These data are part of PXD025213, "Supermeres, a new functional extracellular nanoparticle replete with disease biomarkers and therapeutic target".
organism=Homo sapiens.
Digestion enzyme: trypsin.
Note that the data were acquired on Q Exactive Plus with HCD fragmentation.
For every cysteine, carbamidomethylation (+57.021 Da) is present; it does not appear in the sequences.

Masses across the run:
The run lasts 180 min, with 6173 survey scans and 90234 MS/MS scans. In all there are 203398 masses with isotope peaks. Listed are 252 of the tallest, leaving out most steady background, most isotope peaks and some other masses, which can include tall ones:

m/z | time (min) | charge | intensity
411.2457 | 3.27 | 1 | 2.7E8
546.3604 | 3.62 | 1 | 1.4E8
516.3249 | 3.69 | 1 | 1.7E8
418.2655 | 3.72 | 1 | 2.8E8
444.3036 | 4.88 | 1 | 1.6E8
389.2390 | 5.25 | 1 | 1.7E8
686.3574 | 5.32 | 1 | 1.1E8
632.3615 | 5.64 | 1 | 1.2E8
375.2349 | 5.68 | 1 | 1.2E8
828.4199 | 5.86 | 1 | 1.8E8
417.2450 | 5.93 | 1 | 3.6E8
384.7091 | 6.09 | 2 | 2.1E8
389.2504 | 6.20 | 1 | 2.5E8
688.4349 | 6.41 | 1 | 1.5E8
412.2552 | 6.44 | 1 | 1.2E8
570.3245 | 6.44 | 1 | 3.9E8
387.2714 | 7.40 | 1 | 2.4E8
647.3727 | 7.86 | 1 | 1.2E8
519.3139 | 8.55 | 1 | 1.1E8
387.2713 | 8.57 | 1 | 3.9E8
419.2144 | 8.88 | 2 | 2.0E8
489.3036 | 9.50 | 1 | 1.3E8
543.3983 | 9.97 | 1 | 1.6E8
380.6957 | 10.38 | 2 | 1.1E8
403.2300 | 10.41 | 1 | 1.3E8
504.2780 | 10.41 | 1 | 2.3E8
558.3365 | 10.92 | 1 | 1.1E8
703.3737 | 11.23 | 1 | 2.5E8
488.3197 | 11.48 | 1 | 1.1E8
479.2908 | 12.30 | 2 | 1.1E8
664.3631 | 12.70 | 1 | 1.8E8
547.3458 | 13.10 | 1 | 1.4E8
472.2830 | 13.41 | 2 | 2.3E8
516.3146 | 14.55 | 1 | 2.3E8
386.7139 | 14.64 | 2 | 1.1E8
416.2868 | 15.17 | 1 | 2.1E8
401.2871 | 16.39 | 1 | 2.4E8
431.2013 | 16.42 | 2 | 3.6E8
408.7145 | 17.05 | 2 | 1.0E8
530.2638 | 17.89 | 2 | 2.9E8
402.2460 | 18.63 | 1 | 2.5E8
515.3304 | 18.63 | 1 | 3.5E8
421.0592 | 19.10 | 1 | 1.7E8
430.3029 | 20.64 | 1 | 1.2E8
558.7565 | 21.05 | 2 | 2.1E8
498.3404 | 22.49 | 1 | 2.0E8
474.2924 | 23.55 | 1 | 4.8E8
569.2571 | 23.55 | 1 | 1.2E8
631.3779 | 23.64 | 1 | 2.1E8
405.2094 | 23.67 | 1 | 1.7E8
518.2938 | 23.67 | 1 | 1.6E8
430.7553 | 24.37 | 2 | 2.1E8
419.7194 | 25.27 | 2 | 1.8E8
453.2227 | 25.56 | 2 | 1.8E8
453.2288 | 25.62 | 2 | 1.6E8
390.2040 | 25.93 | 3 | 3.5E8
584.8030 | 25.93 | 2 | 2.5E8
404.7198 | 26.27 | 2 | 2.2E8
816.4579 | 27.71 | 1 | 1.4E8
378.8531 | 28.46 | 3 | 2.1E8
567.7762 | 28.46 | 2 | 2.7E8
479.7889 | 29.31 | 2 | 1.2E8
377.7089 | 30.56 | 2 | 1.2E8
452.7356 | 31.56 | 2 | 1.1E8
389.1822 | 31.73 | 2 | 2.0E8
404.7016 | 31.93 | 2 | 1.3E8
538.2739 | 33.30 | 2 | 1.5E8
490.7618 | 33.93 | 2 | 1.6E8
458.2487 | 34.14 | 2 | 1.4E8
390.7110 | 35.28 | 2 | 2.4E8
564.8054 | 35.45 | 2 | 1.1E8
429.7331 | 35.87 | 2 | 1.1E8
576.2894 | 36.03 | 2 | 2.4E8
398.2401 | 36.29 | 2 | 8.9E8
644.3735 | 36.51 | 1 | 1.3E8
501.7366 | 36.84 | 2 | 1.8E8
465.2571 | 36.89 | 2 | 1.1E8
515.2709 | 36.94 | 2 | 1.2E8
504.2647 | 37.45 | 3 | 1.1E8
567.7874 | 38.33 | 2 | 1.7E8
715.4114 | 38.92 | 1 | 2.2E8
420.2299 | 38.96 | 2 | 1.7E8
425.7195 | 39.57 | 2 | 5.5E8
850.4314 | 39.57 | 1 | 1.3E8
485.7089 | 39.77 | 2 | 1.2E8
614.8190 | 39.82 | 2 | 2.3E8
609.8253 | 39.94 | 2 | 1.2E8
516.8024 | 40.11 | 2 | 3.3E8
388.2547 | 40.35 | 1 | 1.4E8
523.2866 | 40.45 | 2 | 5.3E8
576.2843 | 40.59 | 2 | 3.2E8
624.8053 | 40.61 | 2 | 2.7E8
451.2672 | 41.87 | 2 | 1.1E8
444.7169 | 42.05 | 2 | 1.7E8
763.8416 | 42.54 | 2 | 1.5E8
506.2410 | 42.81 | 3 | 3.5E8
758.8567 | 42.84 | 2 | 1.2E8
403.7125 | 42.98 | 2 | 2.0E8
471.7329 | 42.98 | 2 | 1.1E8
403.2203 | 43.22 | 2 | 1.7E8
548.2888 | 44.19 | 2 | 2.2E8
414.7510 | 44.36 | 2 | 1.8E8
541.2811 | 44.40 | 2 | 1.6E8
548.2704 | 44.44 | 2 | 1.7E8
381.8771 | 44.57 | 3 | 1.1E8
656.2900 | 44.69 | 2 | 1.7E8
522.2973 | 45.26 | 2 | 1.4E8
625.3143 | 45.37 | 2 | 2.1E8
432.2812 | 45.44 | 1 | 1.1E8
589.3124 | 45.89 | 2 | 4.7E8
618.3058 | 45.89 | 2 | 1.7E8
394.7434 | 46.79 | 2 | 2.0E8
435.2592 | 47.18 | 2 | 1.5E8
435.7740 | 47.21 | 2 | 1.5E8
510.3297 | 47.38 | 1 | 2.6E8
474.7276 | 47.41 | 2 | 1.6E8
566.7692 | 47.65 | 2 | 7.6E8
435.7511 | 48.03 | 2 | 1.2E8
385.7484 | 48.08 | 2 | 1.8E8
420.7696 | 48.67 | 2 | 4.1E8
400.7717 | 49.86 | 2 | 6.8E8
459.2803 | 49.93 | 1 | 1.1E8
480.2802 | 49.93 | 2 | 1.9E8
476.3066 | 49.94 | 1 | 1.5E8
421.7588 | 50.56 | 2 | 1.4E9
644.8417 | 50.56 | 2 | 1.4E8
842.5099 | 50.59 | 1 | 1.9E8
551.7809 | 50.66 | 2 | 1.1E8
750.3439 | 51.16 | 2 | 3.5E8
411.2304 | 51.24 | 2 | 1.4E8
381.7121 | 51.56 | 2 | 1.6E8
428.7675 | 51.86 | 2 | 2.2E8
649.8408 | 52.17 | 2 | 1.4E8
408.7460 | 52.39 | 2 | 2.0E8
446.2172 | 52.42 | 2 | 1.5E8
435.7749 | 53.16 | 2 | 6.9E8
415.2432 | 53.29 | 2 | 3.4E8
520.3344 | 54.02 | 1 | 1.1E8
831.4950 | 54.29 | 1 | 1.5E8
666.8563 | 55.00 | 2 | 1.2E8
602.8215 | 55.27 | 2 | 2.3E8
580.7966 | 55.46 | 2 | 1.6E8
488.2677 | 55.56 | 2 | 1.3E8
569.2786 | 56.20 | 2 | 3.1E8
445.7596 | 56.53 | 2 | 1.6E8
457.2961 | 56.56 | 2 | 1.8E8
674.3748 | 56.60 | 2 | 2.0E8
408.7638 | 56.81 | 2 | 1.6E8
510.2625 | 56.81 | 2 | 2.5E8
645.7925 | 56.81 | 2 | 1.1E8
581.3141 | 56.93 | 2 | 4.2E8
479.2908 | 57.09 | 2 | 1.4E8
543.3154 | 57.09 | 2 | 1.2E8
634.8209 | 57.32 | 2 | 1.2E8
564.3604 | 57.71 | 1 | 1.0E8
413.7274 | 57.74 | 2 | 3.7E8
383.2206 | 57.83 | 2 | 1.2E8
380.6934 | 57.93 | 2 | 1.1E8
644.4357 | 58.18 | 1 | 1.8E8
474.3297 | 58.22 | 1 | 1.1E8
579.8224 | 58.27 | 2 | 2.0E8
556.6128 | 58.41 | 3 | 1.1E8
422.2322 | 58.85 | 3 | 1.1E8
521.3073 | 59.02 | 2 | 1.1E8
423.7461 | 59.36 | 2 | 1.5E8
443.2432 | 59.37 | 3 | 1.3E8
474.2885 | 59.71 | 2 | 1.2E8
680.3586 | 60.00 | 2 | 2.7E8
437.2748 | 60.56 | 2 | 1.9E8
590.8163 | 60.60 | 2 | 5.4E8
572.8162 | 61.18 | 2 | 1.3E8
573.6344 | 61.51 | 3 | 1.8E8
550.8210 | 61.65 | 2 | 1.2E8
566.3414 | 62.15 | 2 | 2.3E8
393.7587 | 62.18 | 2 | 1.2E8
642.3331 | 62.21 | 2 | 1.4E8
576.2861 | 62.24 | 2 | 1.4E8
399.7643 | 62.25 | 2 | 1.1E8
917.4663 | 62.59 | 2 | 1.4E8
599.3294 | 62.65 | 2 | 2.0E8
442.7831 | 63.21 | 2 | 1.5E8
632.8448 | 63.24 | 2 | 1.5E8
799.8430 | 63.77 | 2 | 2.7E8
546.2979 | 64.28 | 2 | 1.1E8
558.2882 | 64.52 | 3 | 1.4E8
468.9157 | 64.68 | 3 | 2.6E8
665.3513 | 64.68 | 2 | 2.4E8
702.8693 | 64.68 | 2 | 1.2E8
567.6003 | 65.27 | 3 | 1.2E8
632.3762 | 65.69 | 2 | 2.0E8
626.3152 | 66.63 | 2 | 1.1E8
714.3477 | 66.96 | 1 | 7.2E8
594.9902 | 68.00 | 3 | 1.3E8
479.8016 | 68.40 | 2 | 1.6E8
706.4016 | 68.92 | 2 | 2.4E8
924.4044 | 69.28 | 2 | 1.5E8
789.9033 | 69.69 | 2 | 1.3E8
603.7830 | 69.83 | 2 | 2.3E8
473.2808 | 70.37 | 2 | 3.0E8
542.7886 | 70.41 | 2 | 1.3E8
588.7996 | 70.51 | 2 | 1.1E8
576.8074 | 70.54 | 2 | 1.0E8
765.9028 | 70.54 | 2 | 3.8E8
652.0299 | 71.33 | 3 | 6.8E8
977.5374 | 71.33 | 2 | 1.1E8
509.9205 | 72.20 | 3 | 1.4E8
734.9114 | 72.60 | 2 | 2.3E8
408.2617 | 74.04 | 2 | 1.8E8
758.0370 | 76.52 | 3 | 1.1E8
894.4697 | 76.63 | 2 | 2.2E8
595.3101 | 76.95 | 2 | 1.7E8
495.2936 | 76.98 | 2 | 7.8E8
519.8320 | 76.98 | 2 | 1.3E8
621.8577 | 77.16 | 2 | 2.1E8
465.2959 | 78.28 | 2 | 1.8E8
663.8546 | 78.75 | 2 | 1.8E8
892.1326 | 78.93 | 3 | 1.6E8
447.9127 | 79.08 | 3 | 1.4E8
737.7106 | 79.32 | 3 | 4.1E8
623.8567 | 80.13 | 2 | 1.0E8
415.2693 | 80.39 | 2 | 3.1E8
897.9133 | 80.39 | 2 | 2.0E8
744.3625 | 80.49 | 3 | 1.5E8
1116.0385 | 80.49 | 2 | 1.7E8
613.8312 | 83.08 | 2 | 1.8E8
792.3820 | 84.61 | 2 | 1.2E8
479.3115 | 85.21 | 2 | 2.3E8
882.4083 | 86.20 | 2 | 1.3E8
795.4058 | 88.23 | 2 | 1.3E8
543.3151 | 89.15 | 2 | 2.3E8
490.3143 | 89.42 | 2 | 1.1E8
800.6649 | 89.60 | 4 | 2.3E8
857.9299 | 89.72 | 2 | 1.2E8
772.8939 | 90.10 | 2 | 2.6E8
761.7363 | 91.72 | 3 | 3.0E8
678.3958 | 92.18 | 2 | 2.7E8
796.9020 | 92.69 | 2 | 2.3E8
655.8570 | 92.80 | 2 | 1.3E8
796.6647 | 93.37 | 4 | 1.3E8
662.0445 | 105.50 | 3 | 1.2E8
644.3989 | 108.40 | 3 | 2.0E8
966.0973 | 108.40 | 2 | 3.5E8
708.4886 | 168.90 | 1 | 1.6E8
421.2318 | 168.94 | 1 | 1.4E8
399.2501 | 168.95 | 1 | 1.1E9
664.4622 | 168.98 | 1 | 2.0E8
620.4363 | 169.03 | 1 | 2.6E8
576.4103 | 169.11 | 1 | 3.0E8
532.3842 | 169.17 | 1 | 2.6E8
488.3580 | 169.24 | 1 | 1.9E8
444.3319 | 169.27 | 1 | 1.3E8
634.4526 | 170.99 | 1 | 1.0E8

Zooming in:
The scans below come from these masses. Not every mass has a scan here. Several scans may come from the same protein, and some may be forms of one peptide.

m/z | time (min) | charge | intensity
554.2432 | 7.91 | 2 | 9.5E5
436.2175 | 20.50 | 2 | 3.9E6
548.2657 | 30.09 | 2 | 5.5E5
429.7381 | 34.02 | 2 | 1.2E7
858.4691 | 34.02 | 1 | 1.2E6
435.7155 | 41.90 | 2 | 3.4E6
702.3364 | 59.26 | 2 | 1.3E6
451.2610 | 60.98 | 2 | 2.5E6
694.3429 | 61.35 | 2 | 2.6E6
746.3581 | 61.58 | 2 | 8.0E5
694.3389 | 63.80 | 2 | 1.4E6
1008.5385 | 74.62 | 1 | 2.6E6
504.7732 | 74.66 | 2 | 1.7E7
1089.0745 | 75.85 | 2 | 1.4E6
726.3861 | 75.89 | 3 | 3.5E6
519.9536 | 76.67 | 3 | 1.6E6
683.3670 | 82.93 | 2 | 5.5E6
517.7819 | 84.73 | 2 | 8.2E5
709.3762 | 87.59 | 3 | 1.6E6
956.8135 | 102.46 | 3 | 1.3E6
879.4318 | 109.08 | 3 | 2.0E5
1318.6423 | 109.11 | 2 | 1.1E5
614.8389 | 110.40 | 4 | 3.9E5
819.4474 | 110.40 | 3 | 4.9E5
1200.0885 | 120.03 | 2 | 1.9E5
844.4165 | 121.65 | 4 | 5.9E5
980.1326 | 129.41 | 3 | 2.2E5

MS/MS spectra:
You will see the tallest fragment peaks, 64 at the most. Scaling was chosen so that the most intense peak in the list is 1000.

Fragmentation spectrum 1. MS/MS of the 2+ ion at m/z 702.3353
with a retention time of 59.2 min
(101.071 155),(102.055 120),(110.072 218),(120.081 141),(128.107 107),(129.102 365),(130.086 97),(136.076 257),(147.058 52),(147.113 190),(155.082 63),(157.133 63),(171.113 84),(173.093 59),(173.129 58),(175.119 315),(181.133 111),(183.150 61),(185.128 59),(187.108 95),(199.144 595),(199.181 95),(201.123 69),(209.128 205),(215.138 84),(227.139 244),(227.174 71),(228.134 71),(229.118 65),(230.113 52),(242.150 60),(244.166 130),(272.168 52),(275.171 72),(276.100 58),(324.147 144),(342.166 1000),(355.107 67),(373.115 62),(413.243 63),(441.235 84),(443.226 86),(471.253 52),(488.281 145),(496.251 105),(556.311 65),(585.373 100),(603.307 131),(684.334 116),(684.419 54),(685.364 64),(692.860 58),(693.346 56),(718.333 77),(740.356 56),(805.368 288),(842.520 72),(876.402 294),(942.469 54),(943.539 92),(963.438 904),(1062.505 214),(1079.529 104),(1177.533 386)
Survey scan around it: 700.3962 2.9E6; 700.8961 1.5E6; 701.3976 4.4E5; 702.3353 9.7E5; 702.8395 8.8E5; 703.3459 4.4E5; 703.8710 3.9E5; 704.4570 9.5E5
Sequence: [Acetyl]-ALDVSASDDEIAR
Certainty: more likely than not
From: Acylamino-acid-releasing enzyme (APEH, P13798), if the peptide is right
Labelled peaks: 102.055 Imm-E; 157.133 int. IA-CO; 175.119 y1+; 185.128 int. IA; 187.108 int. VS; 199.144 a2+; 201.123 int. LD-CO; 209.128 b2-H2O+; 227.139 b2+; 229.118 int. LD; 342.166 b3+; 441.235 b4+; 471.253 y4-NH3+; 488.281 y4+; 603.307 y5+; 718.333 y6+; 805.368 y7+; 876.402 y8+; 963.438 y9+; 1062.505 y10+; 1177.533 y11+

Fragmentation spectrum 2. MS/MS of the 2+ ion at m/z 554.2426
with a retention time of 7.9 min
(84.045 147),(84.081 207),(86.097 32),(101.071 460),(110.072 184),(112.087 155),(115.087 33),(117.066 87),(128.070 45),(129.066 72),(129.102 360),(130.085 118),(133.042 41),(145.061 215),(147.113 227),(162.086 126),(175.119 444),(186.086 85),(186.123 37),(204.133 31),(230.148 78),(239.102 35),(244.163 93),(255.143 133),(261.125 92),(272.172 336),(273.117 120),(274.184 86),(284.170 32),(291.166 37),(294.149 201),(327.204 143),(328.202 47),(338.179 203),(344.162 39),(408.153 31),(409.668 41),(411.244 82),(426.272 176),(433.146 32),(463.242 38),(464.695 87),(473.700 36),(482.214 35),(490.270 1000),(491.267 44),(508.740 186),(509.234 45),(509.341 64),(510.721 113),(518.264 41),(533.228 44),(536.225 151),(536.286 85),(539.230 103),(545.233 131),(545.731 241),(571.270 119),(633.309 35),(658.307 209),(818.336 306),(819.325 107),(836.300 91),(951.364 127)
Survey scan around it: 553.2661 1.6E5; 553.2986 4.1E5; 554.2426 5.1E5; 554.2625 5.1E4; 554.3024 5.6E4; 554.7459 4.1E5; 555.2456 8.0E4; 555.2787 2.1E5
Sequence: SGQCSCRPR
Certainty: almost certain
From: Laminin subunit alpha-5 (LAMA5, O15230)
Labelled peaks: 84.045 Imm-Q-NH3; 101.071 Imm-Q; 112.087 Imm-R-NH3; 117.066 a2+; 133.042 Imm-C(cam); 145.061 b2+; 175.119 y1+; 255.143 y2-NH3+; 272.172 y2+; 273.117 b3+; 409.668 y6-NH3++; 411.244 y3-NH3+; 433.146 b4+; 473.700 y7-NH3++; 482.214 y7++; 510.721 y8++; 545.233 prec-H2O++; 545.731 prec-NH3++; 571.270 y4-NH3+; 658.307 y5-NH3+; 818.336 y6-NH3+; 836.300 b7+

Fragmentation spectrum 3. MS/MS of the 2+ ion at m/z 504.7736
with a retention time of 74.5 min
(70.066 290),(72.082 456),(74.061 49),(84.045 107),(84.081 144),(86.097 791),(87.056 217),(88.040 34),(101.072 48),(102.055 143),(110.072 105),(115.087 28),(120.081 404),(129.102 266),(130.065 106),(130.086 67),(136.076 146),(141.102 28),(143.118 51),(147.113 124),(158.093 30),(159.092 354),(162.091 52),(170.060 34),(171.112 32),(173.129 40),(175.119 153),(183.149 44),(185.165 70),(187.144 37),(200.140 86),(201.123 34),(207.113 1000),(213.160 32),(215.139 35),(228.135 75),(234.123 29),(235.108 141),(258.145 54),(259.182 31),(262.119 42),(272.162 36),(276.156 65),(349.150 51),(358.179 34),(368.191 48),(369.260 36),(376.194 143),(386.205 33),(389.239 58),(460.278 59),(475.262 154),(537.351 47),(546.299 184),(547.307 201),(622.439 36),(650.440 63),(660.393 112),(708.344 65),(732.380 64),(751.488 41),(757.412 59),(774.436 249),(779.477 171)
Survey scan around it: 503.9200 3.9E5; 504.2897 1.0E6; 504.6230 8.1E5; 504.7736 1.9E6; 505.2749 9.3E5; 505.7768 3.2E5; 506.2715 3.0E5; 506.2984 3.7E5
Sequence: SFNLSALEK
Certainty: almost certain
From: Acylamino-acid-releasing enzyme (APEH, P13798)
Labelled peaks: 84.045 Imm-E-H2O; 84.081 Imm-K-NH3; 86.097 Imm-L/I; 87.056 Imm-N; 102.055 Imm-E; 120.081 Imm-F; 129.102 y1-H2O+; 130.086 y1-NH3+; 147.113 y1+; 173.129 int. LS-CO; 200.140 int. NL-CO; 201.123 int. LS; 207.113 a2+; 228.135 int. NL; 234.123 int. FN-CO; 235.108 b2+; 258.145 y2-H2O+; 262.119 int. FN; 272.162 int. LSA; 276.156 y2+; 349.150 b3+; 386.205 int. NLSA; 389.239 y3+; 460.278 y4+; 547.307 y5+; 660.393 y6+; 757.412 y7-NH3+; 774.436 y7+
Probably co-isolated: VLRPALEWAVSNR/3 at m/z 504.29, with 175.119 y1+; 213.160 b2+; 369.260 b3+; 376.194 y3+; 475.262 y4+; 537.351 b5+; 546.299 y5+; 650.440 b6+; 732.380 y6+; 779.477 b7+

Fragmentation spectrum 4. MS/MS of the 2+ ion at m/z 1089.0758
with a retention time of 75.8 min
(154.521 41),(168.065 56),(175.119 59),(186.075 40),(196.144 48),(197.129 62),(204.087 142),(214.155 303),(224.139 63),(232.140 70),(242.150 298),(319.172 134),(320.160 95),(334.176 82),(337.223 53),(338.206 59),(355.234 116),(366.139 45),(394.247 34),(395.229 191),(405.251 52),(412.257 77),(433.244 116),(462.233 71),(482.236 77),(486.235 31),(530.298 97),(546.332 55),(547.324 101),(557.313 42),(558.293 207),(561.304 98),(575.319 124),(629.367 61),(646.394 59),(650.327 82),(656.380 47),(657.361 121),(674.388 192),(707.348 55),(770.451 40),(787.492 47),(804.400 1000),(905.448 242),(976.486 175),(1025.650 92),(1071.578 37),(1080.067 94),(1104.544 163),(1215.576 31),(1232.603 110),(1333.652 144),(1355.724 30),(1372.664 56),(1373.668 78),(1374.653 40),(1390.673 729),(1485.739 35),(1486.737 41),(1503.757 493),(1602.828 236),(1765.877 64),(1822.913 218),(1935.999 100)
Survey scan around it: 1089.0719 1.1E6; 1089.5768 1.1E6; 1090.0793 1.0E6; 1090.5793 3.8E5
Sequence: QIIGYVIGTQQATPGPAYSGR
Certainty: almost certain
From: Cell adhesion molecule CEACAM5 (CEACAM5, P06731)
Labelled peaks: 175.119 y1+; 214.155 a2+; 224.139 b2-H2O+; 232.140 y2+; 242.150 b2+; 319.172 y3+; 320.160 int. GYV; 334.176 int. IGY; 337.223 b3-H2O+; 338.206 b3-NH3+; 355.234 b3+; 394.247 b4-H2O+; 395.229 b4-NH3+; 412.257 b4+; 433.244 int. IGYV; 482.236 y4+; 486.235 int. PGPAY; 547.324 a5+; 557.313 b5-H2O+; 558.293 b5-NH3+; 575.319 b5+; 646.394 a6+; 650.327 y6+; 656.380 b6-H2O+; 657.361 b6-NH3+; 674.388 b6+; 707.348 y7+; 770.451 b7-NH3+; 804.400 y8+; 905.448 y9+; 976.486 y10+; 1080.067 prec-H2O++; 1104.544 y11+; 1215.576 y12-NH3+; 1232.603 y12+; 1333.652 y13+; 1355.724 b13-H2O+; 1372.664 y14-H2O+; 1373.668 y14-H2O+ 13C; 1390.673 y14+; 1485.739 y15-H2O+; 1486.737 y15-NH3+; 1503.757 y15+; 1602.828 y16+; 1765.877 y17+; 1822.913 y18+; 1935.999 y19+

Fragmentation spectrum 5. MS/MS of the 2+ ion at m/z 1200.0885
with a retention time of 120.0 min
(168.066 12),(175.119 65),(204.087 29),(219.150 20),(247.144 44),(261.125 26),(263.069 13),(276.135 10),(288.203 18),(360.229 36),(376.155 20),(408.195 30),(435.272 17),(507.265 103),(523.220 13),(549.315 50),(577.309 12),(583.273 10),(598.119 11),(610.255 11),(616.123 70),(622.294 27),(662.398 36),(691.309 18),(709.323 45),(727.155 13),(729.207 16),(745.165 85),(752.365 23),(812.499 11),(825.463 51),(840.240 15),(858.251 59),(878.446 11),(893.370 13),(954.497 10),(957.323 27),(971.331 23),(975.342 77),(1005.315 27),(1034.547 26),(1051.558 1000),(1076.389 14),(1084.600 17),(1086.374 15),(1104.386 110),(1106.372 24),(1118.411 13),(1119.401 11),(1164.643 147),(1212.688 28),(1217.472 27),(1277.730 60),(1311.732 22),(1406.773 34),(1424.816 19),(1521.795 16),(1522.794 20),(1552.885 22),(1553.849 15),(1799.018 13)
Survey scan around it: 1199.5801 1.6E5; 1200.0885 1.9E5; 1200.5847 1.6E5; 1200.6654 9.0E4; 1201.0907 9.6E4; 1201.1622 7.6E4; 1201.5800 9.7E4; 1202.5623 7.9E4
Sequence: DLIMDN[Deamidated]CEELIPEYLNFIR isolated at M+1
Certainty: about even
Could also be: DLIMDNCEELIPEYLNFIR isolated at M+2 (about even)
From: Putative heat shock protein HSP 90-alpha A4 (HSP90AA4P, Q58FG1)
Labelled peaks (top candidate): 175.119 y1+; 288.203 y2+; 435.272 y3+; 549.315 y4+; 662.398 y5+; 825.463 y6+; 954.497 y7+; 975.342 b8-NH3+; 1051.558 y8+; 1104.386 b9-NH3+; 1164.643 y9+; 1217.472 b10-NH3+; 1277.730 y10+; 1406.773 y11+

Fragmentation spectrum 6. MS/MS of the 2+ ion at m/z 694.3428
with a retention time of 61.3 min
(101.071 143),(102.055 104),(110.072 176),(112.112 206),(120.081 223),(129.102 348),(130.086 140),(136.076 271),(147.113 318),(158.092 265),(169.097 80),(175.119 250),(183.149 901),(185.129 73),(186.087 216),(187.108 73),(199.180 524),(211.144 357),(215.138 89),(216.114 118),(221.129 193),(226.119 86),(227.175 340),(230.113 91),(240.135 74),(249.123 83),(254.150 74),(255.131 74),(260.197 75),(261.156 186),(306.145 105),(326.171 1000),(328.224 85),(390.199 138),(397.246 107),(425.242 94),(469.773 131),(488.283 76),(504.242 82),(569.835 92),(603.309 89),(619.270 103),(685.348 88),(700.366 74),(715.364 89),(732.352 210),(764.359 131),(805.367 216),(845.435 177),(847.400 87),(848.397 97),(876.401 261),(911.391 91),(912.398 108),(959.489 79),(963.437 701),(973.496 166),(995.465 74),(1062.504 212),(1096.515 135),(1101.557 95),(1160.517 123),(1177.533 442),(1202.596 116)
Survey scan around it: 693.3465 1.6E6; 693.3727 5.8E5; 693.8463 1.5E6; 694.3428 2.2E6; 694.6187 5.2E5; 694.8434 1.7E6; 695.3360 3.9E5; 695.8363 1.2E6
Sequence: [Delta:H(2)C(2)]-ALDVSASDDEIAR
Certainty: more likely than not
From: Acylamino-acid-releasing enzyme (APEH, P13798), if the peptide is right
Labelled peaks: 102.055 Imm-E; 158.092 y1-NH3+; 169.097 int. VS-H2O; 175.119 y1+; 183.149 a2+; 185.129 int. IA; 187.108 int. VS; 211.144 b2+; 326.171 b3+; 397.246 a4+; 425.242 b4+; 488.283 y4+; 603.309 y5+; 805.367 y7+; 876.401 y8+; 963.437 y9+; 1062.504 y10+; 1177.533 y11+

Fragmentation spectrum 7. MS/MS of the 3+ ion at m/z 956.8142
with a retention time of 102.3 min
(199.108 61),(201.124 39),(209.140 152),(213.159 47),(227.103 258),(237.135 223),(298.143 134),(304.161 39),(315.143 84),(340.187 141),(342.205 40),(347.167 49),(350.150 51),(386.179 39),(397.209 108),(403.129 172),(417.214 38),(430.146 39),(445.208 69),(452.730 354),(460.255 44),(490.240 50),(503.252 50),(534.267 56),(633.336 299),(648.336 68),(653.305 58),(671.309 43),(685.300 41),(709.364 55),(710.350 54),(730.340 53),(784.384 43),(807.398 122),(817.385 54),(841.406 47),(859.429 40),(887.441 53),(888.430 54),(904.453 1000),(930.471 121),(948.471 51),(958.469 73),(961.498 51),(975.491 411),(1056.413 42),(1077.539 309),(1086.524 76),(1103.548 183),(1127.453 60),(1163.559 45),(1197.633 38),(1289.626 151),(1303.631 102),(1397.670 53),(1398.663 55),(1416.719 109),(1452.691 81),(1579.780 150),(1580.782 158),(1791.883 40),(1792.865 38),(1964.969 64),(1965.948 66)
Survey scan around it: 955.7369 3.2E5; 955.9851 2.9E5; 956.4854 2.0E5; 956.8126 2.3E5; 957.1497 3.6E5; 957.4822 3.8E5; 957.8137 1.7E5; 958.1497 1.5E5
Sequence: HVPEAVPEAFPELYWQAPPSYLGDR
Certainty: almost certain
From: Laminin subunit alpha-5 (LAMA5, O15230)
Labelled peaks: 199.108 int. PE-CO; 209.140 a2+; 227.103 int. PE; 237.135 b2+; 315.143 int. WQ; 340.187 int. PEL; 347.167 y3+; 350.150 int. YW; 397.209 int. VPEA; 445.208 int. PEAF; 452.730 y8++; 460.255 y4+; 503.252 int. PELY; 534.267 b5+; 633.336 b6+; 671.309 int. PEAFPE; 710.350 y6+; 807.398 y7+; 817.385 int. PELYWQ; 859.429 b8+; 904.453 y8+; 930.471 b9+; 958.469 y9-NH3+; 975.491 y9+; 1077.539 b10+; 1086.524 y10-NH3+; 1103.548 y10+; 1289.626 y11+; 1303.631 b12+; 1416.719 b13+; 1452.691 y12+; 1579.780 b14+; 1580.782 b14+ 13C; 1791.883 y15+; 1964.969 b17+

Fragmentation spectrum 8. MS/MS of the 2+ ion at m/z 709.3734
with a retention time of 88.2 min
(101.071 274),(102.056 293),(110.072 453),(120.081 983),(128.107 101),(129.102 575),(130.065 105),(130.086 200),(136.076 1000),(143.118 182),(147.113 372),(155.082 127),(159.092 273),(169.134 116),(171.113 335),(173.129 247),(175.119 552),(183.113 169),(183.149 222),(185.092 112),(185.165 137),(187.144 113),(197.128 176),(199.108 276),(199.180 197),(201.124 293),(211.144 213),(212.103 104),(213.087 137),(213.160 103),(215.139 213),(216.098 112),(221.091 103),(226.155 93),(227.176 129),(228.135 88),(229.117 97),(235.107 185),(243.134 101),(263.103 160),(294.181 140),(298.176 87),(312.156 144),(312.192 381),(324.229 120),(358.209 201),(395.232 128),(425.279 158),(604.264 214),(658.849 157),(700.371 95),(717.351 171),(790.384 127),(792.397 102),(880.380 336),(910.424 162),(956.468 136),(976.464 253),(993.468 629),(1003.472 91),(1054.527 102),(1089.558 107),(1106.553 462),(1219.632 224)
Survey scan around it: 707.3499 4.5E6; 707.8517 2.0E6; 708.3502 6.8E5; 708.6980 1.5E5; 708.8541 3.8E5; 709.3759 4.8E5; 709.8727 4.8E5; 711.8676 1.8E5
Sequence: TPLLLM[Dioxidation]LGQEDR
Certainty: highly likely
From: Acylamino-acid-releasing enzyme (APEH, P13798)
Labelled peaks: 101.071 Imm-Q; 102.056 Imm-E; 171.113 a2+; 175.119 y1+; 199.108 b2+; 294.181 b3-H2O+; 312.192 b3+; 324.229 int. PLL; 425.279 b4+; 604.264 y5+; 658.849 y11++; 700.371 prec-H2O++; 717.351 y6+; 880.380 y7+; 993.468 y8+; 1106.553 y9+; 1219.632 y10+

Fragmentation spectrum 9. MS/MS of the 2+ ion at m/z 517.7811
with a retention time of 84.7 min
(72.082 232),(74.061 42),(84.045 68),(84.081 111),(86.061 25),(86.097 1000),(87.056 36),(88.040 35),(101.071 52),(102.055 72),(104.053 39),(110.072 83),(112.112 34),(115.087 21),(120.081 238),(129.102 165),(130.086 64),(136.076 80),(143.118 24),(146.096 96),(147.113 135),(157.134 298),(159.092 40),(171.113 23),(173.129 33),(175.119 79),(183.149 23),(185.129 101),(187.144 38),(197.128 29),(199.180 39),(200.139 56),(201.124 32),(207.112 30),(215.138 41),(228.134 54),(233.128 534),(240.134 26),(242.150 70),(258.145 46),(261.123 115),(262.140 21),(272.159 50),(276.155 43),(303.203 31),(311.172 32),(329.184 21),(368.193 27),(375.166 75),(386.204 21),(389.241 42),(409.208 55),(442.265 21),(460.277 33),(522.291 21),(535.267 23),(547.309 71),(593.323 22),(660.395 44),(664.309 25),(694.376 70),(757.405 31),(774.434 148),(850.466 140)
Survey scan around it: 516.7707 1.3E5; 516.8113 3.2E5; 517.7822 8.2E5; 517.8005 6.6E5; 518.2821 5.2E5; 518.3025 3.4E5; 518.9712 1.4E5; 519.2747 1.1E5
Against scan 3, this peptide measures about 26.02 Da heavier. The peaks in common include scan 3's y1+, y2+, y3+, y4+, y5+, y6+ and y7+. Moved by the same mass: that scan's b2+ to 261.123, b3+ to 375.166.
Sequence: [Delta:H(2)C(2)]-SFNLSALEK
Certainty: highly likely
From: Acylamino-acid-releasing enzyme (APEH, P13798)
Labelled peaks: 84.045 Imm-E-H2O; 84.081 Imm-K-NH3; 86.061 a1+; 86.097 Imm-L/I; 87.056 Imm-N; 102.055 Imm-E; 120.081 Imm-F; 129.102 y1-H2O+; 130.086 y1-NH3+; 147.113 y1+; 157.134 int. AL-CO; 173.129 int. LS-CO; 185.129 int. AL; 200.139 int. NL-CO; 201.124 int. LS; 228.134 int. NL; 233.128 a2+; 258.145 y2-H2O+; 261.123 b2+; 272.159 int. LSA; 276.155 y2+; 375.166 b3+; 386.204 int. NLSA; 389.241 y3+; 442.265 y4-H2O+; 460.277 y4+; 547.309 y5+; 660.395 y6+; 757.405 y7-NH3+; 774.434 y7+

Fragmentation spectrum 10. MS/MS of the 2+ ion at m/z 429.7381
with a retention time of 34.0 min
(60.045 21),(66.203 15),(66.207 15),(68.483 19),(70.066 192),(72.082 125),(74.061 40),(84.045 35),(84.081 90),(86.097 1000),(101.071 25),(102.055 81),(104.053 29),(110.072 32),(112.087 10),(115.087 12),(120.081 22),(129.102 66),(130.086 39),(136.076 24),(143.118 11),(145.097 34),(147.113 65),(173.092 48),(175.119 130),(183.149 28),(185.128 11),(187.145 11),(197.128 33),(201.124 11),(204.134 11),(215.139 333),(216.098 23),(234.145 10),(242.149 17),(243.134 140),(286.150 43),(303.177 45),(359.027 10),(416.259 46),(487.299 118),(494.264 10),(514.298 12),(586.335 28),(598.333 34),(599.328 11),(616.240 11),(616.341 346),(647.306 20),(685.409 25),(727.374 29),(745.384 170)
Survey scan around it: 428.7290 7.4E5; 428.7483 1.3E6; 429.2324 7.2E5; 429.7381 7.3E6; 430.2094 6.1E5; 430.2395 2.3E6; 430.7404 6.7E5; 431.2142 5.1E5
Sequence: LEEALQR
Certainty: almost certain
From: Laminin subunit alpha-5 (LAMA5, O15230) (or a close relative)
Labelled peaks: 84.045 Imm-E-H2O; 86.097 Imm-L/I; 101.071 Imm-Q; 102.055 Imm-E; 112.087 Imm-R-NH3; 175.119 y1+; 185.128 int. AL; 215.139 a2+; 242.149 int. LQ; 243.134 b2+; 286.150 y2-NH3+; 303.177 y2+; 416.259 y3+; 487.299 y4+; 598.333 y5-H2O+; 616.341 y5+; 727.374 y6-H2O+; 745.384 y6+

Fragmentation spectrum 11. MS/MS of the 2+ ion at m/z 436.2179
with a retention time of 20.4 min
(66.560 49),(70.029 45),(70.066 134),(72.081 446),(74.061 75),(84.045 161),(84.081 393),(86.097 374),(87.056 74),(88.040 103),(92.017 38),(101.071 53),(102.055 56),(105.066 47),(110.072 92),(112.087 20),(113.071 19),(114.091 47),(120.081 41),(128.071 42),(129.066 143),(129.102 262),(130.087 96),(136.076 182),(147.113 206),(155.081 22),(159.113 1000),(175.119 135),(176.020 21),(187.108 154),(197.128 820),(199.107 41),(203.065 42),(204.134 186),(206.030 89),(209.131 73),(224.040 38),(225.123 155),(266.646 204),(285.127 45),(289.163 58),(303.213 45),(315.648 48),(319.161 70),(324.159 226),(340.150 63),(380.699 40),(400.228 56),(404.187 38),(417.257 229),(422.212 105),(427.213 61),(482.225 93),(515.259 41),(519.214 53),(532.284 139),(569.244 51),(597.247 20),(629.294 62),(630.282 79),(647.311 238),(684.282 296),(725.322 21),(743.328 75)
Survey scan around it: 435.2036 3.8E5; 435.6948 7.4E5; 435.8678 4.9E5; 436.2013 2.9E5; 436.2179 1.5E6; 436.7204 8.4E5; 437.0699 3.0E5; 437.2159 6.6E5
Sequence: [Gln->pyro-Glu]-QIDDNRK
Certainty: almost certain
From: Integrin alpha-6 (ITGA6, P23229)
Labelled peaks: 84.045 a1+; 84.081 Imm-K-NH3; 86.097 Imm-L/I; 87.056 Imm-N; 88.040 Imm-D; 101.071 Imm-Q; 112.087 Imm-R-NH3; 129.102 y1-H2O+; 130.087 y1-NH3+; 147.113 y1+; 197.128 a2+; 225.123 b2+; 266.646 y4++; 303.213 y2+; 315.648 y5-NH3++; 324.159 y5++; 340.150 b3+; 380.699 y6++; 400.228 y3-NH3+; 417.257 y3+; 427.213 prec-H2O++; 515.259 y4-NH3+; 532.284 y4+; 629.294 y5-H2O+; 630.282 y5-NH3+; 647.311 y5+; 725.322 b6+
Probably co-isolated: SVSDYDGK/2 at m/z 435.70, with 187.108 b2+; 204.134 y2+; 319.161 y3+; 482.225 y4+; 597.247 y5+; 684.282 y6+

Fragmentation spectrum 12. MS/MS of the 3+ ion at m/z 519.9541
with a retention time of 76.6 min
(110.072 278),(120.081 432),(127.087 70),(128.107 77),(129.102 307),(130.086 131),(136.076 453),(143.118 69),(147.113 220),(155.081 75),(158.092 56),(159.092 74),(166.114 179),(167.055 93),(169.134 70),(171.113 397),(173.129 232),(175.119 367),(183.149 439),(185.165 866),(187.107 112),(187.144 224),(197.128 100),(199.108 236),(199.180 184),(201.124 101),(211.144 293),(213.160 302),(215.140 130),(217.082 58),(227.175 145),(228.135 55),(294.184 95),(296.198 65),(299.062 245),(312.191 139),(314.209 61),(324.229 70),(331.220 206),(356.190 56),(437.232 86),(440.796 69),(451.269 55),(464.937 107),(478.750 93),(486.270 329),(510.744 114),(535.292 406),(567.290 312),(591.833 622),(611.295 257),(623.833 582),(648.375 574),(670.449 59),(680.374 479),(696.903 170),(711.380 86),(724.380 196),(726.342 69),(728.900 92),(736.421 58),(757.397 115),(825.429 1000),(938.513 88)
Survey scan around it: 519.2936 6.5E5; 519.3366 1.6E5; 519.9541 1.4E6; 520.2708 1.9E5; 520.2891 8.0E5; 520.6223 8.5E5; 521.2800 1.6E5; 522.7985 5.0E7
Relative to scan 8, the neutral mass is about 140.11 Da heavier. Recurring here: scan 8's b2+, b3+ and y1+. Shifted by that mass, divided by the ion's charge: that scan's y11++ to 728.900 (y12++ here).
Sequence: TPLLLM[Oxidation]LGQEDRR
Certainty: almost certain
From: Acylamino-acid-releasing enzyme (APEH, P13798)
Labelled peaks: 158.092 y1-NH3+; 166.114 y2++; 171.113 a2+; 175.119 y1+; 199.108 b2+; 294.184 b3-H2O+; 312.191 b3+; 324.229 int. PLL; 331.220 y2+; 437.232 y7++; 478.750 y8-CH4SO++; 486.270 y12+++; 510.744 y8++; 535.292 y9-CH4SO++; 567.290 y9++; 591.833 y10-CH4SO++; 623.833 y10++; 648.375 y11-CH4SO++; 680.374 y11++; 696.903 y12-CH4SO++; 728.900 y12++

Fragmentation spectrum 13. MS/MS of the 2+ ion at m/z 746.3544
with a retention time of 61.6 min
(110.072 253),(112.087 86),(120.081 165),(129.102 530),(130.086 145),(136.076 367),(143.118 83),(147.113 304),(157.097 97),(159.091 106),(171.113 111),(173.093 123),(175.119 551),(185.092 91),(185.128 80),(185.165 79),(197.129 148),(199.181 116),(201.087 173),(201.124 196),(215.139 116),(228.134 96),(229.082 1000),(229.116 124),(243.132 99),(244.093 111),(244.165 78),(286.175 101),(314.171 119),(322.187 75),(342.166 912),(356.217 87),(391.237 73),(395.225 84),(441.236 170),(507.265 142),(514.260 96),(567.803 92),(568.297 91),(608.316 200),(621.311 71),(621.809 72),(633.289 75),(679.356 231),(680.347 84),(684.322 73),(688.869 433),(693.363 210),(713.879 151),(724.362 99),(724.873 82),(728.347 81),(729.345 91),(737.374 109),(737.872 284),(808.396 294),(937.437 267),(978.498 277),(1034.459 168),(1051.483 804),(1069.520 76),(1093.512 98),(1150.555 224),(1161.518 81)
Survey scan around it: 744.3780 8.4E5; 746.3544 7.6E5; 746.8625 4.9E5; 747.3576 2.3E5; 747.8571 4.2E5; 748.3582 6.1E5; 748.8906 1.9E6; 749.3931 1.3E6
Sequence: [Delta:H(2)C(2)]-SDLVNEEATGQFR
Certainty: highly likely
From: Cell adhesion molecule CEACAM5 (CEACAM5, P06731)
Labelled peaks: 112.087 Imm-R-NH3; 120.081 Imm-F; 173.093 int. AT; 175.119 y1+; 201.087 a2+; 229.082 b2+; 244.093 int. NE; 314.171 a3+; 322.187 y2+; 342.166 b3+; 441.236 b4+; 507.265 y4+; 608.316 y5+; 679.356 y6+; 684.322 b6+; 808.396 y7+; 937.437 y8+; 1034.459 y9-NH3+; 1051.483 y9+; 1150.555 y10+

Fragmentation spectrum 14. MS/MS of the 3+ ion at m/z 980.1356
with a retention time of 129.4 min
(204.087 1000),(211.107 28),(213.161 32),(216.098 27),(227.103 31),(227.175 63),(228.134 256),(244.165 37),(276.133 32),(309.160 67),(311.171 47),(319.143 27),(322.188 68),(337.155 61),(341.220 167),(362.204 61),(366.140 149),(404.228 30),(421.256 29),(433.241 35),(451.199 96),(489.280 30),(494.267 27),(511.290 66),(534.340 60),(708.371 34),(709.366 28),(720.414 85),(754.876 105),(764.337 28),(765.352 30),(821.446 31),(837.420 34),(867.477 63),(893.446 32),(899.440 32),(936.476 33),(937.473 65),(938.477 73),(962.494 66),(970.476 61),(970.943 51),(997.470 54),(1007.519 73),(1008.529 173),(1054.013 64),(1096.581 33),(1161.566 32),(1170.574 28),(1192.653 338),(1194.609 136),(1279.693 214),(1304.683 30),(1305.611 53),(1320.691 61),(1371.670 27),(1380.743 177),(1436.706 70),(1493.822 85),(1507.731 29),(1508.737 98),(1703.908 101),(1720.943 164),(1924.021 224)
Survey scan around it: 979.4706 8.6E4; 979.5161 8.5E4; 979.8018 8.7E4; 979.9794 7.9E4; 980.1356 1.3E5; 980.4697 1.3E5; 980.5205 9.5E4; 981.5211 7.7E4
Sequence: LNLTSPDLFWLVFR, glycosylated (about 1216 Da of glycan, composition uncertain), taking the precursor as the M+1 isotope peak
Certainty: highly likely
From: Laminin subunit alpha-5 (LAMA5, O15230)
Labelled peaks: 204.087 HexNAc; 211.107 b2-NH3+; 213.161 int. LV; 228.134 b2+; 322.188 y2+; 341.220 b3+; 366.140 HexHexNAc; 404.228 y3-NH3+; 421.256 y3+; 511.290 b5-H2O+; 534.340 y4+; 720.414 y5+; 837.420 b8-NH3+; 867.477 y6+; 1170.574 b10-NH3+; 1192.653 y9+; 1279.693 y10+; 1380.743 y11+; 1493.822 y12+; 1720.943 Y0+; 1924.021 Y1+

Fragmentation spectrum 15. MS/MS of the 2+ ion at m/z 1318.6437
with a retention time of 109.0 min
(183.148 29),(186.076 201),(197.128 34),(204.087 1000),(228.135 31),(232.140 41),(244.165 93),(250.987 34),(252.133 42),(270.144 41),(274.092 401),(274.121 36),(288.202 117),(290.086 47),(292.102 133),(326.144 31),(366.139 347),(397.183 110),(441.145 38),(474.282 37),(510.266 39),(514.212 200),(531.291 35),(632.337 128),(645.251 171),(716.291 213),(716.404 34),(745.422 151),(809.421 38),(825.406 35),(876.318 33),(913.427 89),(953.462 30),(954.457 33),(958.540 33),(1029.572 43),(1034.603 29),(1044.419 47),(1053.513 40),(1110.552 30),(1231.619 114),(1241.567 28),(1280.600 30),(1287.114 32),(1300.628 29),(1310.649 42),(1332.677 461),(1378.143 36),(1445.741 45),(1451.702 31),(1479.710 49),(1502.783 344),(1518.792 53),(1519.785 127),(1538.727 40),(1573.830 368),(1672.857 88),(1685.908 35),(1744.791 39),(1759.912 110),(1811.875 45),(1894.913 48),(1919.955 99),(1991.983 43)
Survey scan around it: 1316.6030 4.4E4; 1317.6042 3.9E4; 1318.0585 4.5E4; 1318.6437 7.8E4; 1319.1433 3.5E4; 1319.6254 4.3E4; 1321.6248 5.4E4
Sequence: STHALSEVEVESDSFM[Oxidation]NAVLWLR
Certainty: highly likely
From: Acylamino-acid-releasing enzyme (APEH, P13798)
Labelled peaks: 288.202 y2+; 326.144 b3+; 397.183 b4+; 474.282 y3+; 510.266 b5+; 825.406 b8+; 954.457 b9+; 1053.513 b10+; 1811.875 y15+

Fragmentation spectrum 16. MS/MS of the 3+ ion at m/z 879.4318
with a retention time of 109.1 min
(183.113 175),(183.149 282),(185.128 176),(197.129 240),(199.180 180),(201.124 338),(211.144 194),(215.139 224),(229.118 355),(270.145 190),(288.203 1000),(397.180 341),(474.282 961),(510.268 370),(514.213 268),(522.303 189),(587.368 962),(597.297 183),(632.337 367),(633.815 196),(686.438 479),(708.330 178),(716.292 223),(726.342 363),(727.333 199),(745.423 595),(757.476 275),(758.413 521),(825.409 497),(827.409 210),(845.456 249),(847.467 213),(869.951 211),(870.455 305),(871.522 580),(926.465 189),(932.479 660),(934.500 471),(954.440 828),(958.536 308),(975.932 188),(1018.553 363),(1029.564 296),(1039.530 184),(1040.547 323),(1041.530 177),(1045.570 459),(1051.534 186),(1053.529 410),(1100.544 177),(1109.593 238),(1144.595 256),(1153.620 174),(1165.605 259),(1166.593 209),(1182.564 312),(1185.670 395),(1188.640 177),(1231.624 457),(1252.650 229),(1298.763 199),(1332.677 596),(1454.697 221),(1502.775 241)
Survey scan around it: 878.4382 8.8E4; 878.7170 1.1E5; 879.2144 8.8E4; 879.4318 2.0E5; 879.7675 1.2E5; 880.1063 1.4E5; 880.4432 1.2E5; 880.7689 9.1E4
The same neutral mass as scan 15, at another charge and at about the same time. Shared peaks include that scan's b4+, b5+, b8+, b9+, b10+, y2+ and y3+.
Sequence: STHALSEVEVESDSFM[Oxidation]NAVLWLR
Certainty: almost certain
From: Acylamino-acid-releasing enzyme (APEH, P13798)
Labelled peaks: 183.113 int. LS-H2O; 185.128 int. AL; 201.124 int. LS; 229.118 int. EV; 288.203 y2+; 397.180 b4+; 474.282 y3+; 510.268 b5+; 587.368 y4+; 597.297 b6+; 686.438 y5+; 708.330 b7-H2O+; 726.342 b7+; 727.333 b14-H2O++; 757.476 y6+; 825.409 b8+; 871.522 y7+; 954.440 b9+; 975.932 b18++; 1018.553 y8+; 1053.529 b10+; 1165.605 y9+; 1182.564 b11+; 1252.650 y10+; 1454.697 y12+

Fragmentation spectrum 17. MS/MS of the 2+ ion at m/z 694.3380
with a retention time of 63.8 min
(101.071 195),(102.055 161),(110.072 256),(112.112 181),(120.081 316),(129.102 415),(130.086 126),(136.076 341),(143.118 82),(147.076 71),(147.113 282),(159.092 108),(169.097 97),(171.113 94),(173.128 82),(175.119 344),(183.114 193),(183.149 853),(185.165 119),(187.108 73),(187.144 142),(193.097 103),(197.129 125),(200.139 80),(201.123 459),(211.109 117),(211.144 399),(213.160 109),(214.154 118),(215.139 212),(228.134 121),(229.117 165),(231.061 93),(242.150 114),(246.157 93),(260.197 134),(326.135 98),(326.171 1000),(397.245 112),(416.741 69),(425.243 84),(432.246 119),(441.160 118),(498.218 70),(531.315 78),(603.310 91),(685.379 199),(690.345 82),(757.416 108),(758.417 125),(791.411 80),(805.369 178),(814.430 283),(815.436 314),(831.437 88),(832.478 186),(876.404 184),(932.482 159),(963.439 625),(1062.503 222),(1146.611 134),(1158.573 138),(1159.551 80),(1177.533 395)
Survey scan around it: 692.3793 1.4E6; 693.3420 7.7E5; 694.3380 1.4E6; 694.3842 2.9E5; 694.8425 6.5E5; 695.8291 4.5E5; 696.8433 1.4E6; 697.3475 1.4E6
Sequence: [Delta:H(2)C(2)]-ALDVSASDDEIAR
Certainty: more likely than not
From: Acylamino-acid-releasing enzyme (APEH, P13798), if the peptide is right
Labelled peaks: 102.055 Imm-E; 175.119 y1+; 183.149 a2+; 211.144 b2+; 246.157 y2+; 326.171 b3+; 397.245 a4+; 425.243 b4+; 603.310 y5+; 805.369 y7+; 876.404 y8+; 963.439 y9+; 1062.503 y10+; 1177.533 y11+

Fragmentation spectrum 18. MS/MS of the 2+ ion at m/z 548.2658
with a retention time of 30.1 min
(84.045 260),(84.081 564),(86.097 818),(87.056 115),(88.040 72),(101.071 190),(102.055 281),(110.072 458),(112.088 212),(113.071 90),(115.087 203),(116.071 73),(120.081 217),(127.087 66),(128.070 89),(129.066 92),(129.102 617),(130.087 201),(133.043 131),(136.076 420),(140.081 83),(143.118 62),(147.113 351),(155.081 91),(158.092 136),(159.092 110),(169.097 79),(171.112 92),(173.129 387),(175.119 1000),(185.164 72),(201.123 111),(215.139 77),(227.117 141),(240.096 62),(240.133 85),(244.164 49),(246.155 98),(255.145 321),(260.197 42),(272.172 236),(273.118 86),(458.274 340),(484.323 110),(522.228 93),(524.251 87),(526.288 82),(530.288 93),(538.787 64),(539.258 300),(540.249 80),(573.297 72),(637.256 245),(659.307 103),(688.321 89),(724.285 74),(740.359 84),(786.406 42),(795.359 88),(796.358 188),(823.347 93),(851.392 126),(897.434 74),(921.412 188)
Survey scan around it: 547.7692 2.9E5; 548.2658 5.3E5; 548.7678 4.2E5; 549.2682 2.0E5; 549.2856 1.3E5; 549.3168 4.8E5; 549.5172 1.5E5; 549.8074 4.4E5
Sequence: SRYDDSVPR isolated at M+1
Certainty: almost certain
From: Integrin alpha-6 (ITGA6, P23229)
Labelled peaks: 88.040 Imm-D; 112.088 Imm-R-NH3; 136.076 Imm-Y; 158.092 y1-NH3+; 175.119 y1+; 227.117 b2-NH3+; 255.145 y2-NH3+; 272.172 y2+; 458.274 y4+; 522.228 b4+; 539.258 prec-NH3++; 573.297 y5+; 637.256 b5+; 688.321 y6+; 724.285 b6+; 795.359 a7+; 796.358 a7+ 13C; 823.347 b7+; 851.392 y7+

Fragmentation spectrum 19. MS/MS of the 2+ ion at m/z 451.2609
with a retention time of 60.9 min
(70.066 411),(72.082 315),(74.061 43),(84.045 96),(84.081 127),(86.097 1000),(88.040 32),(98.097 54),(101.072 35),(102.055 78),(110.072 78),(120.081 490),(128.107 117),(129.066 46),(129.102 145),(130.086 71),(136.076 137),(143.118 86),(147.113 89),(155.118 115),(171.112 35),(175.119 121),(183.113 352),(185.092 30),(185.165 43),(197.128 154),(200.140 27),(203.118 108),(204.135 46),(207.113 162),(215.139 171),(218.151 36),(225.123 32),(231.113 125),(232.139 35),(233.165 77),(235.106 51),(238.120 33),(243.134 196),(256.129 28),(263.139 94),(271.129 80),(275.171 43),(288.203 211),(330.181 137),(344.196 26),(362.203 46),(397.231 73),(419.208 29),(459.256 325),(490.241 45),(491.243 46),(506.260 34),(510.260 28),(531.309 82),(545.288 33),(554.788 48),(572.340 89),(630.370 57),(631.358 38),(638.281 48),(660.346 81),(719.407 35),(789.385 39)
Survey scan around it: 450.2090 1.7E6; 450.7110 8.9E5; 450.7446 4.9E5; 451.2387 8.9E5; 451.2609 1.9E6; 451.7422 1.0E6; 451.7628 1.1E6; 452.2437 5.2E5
Sequence: [Delta:H(2)C(2)]-VGFLPSAGK
Certainty: highly likely
From: Acylamino-acid-releasing enzyme (APEH, P13798)
Labelled peaks: 70.066 Imm-P; 72.082 Imm-V; 84.081 Imm-K-NH3; 86.097 Imm-L/I; 98.097 a1+; 101.072 int. AG-CO; 120.081 Imm-F; 129.066 int. AG; 129.102 y1-H2O+; 130.086 y1-NH3+; 147.113 y1+; 155.118 a2+; 183.113 b2+; 185.092 int. PS; 204.135 y2+; 238.120 int. PSA-H2O; 256.129 int. PSA; 275.171 y3+; 330.181 b3+; 344.196 y4-H2O+; 362.203 y4+; 459.256 y5+; 572.340 y6+; 719.407 y7+

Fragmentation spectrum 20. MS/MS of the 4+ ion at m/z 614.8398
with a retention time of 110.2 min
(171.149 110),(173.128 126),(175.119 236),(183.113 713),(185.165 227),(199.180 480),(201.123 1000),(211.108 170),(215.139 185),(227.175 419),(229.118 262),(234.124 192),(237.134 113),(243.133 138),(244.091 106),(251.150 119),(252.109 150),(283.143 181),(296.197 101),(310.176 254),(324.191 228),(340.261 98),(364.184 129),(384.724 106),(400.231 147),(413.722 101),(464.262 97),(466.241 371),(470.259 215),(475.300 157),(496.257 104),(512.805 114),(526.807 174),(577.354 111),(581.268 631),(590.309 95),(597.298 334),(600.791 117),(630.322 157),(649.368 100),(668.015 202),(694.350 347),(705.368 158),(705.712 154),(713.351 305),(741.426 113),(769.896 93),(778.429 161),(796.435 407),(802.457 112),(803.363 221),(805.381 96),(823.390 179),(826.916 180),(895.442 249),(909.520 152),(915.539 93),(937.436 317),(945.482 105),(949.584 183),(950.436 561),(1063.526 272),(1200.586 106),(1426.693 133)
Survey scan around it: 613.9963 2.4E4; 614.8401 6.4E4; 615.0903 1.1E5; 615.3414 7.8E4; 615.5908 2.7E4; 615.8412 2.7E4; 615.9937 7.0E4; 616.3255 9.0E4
Sequence: EVLLLVHNLPQHLFGYSWYK
Certainty: almost certain
From: Cell adhesion molecule CEACAM5 (CEACAM5, P06731) (or a close relative)
Labelled peaks: 201.123 a2+; 211.108 b2-H2O+; 229.118 b2+; 283.143 y4-H2O++; 310.176 y2+; 324.191 b3-H2O+; 340.261 int. LLL; 464.262 int. LVHN; 496.257 y3+; 597.298 y14+++; 600.791 y9++; 630.322 y15+++; 668.015 y16+++; 705.712 y17+++; 713.351 y11++; 769.896 y12++; 826.916 y13++; 895.442 y14++; 950.436 y7+; 1063.526 y8+; 1200.586 y9+

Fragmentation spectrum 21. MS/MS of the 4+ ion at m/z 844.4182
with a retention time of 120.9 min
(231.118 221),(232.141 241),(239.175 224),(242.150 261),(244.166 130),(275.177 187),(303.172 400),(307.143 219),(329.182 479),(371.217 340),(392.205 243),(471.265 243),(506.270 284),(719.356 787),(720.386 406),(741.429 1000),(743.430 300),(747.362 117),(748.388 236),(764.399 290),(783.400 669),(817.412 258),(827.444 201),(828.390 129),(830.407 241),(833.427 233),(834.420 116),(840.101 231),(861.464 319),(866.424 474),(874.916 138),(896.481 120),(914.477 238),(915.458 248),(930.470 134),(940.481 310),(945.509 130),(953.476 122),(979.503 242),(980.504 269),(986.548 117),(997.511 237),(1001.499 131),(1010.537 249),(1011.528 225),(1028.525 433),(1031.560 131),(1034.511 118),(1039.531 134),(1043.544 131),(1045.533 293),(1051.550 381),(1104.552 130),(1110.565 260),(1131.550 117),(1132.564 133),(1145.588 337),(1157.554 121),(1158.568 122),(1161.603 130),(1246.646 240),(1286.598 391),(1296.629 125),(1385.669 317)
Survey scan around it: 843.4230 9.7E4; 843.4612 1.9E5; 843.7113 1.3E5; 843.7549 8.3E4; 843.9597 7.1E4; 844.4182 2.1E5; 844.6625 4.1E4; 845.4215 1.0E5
Sequence: TQVPMVVM[Oxidation]PHGGPHSSFVTAWMLFPAMLCK isolated at M+2
Certainty: about even
Could also be: TQVPM[Oxidation]VVMPHGGPHSSFVTAWMLFPAMLCK isolated at M+2 (less likely)
From: Acylamino-acid-releasing enzyme (APEH, P13798), if the peptide is right
Labelled peaks (top candidate): 307.143 y2+; 329.182 b3+; 719.356 y6+; 866.424 y7+; 979.503 y8+; 980.504 y8+ 13C; 1296.629 y10+

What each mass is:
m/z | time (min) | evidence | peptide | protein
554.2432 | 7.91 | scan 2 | SGQCSCRPR | LAMA5
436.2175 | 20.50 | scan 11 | [Gln->pyro-Glu]-QIDDNRK | ITGA6
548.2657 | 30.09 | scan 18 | SRYDDSVPR isolated at M+1 | ITGA6
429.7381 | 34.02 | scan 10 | LEEALQR | LAMA5 (or a close relative)
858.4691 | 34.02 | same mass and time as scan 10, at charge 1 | LEEALQR | LAMA5 (or a close relative)
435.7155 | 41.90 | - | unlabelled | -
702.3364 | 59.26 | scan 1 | [Acetyl]-ALDVSASDDEIAR (uncertain) | APEH, if the peptide is right
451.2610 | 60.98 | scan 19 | [Delta:H(2)C(2)]-VGFLPSAGK | APEH
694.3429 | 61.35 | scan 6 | [Delta:H(2)C(2)]-ALDVSASDDEIAR (uncertain) | APEH, if the peptide is right
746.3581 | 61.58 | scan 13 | [Delta:H(2)C(2)]-SDLVNEEATGQFR | CEACAM5
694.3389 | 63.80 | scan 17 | [Delta:H(2)C(2)]-ALDVSASDDEIAR (uncertain) | APEH, if the peptide is right
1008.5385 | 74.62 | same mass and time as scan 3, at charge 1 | SFNLSALEK | APEH
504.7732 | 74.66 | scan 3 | SFNLSALEK | APEH
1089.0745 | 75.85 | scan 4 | QIIGYVIGTQQATPGPAYSGR | CEACAM5
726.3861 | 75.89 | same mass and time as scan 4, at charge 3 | QIIGYVIGTQQATPGPAYSGR | CEACAM5
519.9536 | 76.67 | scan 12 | TPLLLM[Oxidation]LGQEDRR | APEH
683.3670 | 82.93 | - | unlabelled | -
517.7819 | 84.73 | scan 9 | [Delta:H(2)C(2)]-SFNLSALEK | APEH
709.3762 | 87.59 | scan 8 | TPLLLM[Dioxidation]LGQEDR | APEH
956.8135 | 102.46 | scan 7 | HVPEAVPEAFPELYWQAPPSYLGDR | LAMA5
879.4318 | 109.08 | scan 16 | STHALSEVEVESDSFM[Oxidation]NAVLWLR | APEH
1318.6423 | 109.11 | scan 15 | STHALSEVEVESDSFM[Oxidation]NAVLWLR | APEH
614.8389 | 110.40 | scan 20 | EVLLLVHNLPQHLFGYSWYK | CEACAM5 (or a close relative)
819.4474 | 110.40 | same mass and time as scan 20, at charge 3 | EVLLLVHNLPQHLFGYSWYK | CEACAM5 (or a close relative)
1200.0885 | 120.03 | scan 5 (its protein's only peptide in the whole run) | DLIMDN[Deamidated]CEELIPEYLNFIR isolated at M+1 (uncertain) | HSP90AA4P (rests on one peptide)
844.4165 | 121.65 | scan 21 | TQVPMVVM[Oxidation]PHGGPHSSFVTAWMLFPAMLCK isolated at M+2 (only a guess) | APEH, if the peptide is right
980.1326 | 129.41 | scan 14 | LNLTSPDLFWLVFR with an N-glycan of about 1216 Da, composition not settled, taking the precursor as the M+1 isotope peak | LAMA5

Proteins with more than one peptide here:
- Scans 2, 7, 10 and 14: 4 peptides of Laminin subunit alpha-5 (LAMA5, O15230). These scans cover residues 693-701, 920-933, 1680-1704 and 2409-2415 of its 3695 residues. 1 of the peptides could also come from a close relative.
- Scans 3, 8, 9, 12, 15, 16 and 19: 5 peptides of Acylamino-acid-releasing enzyme (APEH, P13798). These scans cover residues 132-140, 435-443, 665-677 and 705-727 of its 732 residues. Scans 1, 6, 17 and 21 may belong here too.
- Scans 4, 13 and 20: 3 peptides of Cell adhesion molecule CEACAM5 (CEACAM5, P06731). These scans cover residues 50-69, 78-98 and 127-139 of its 702 residues. 1 of the peptides could also come from a close relative.
- Scans 11 and 18: 2 peptides of Integrin alpha-6 (ITGA6, P23229). These scans cover residues 947-953 and 1084-1092 of its 1130 residues.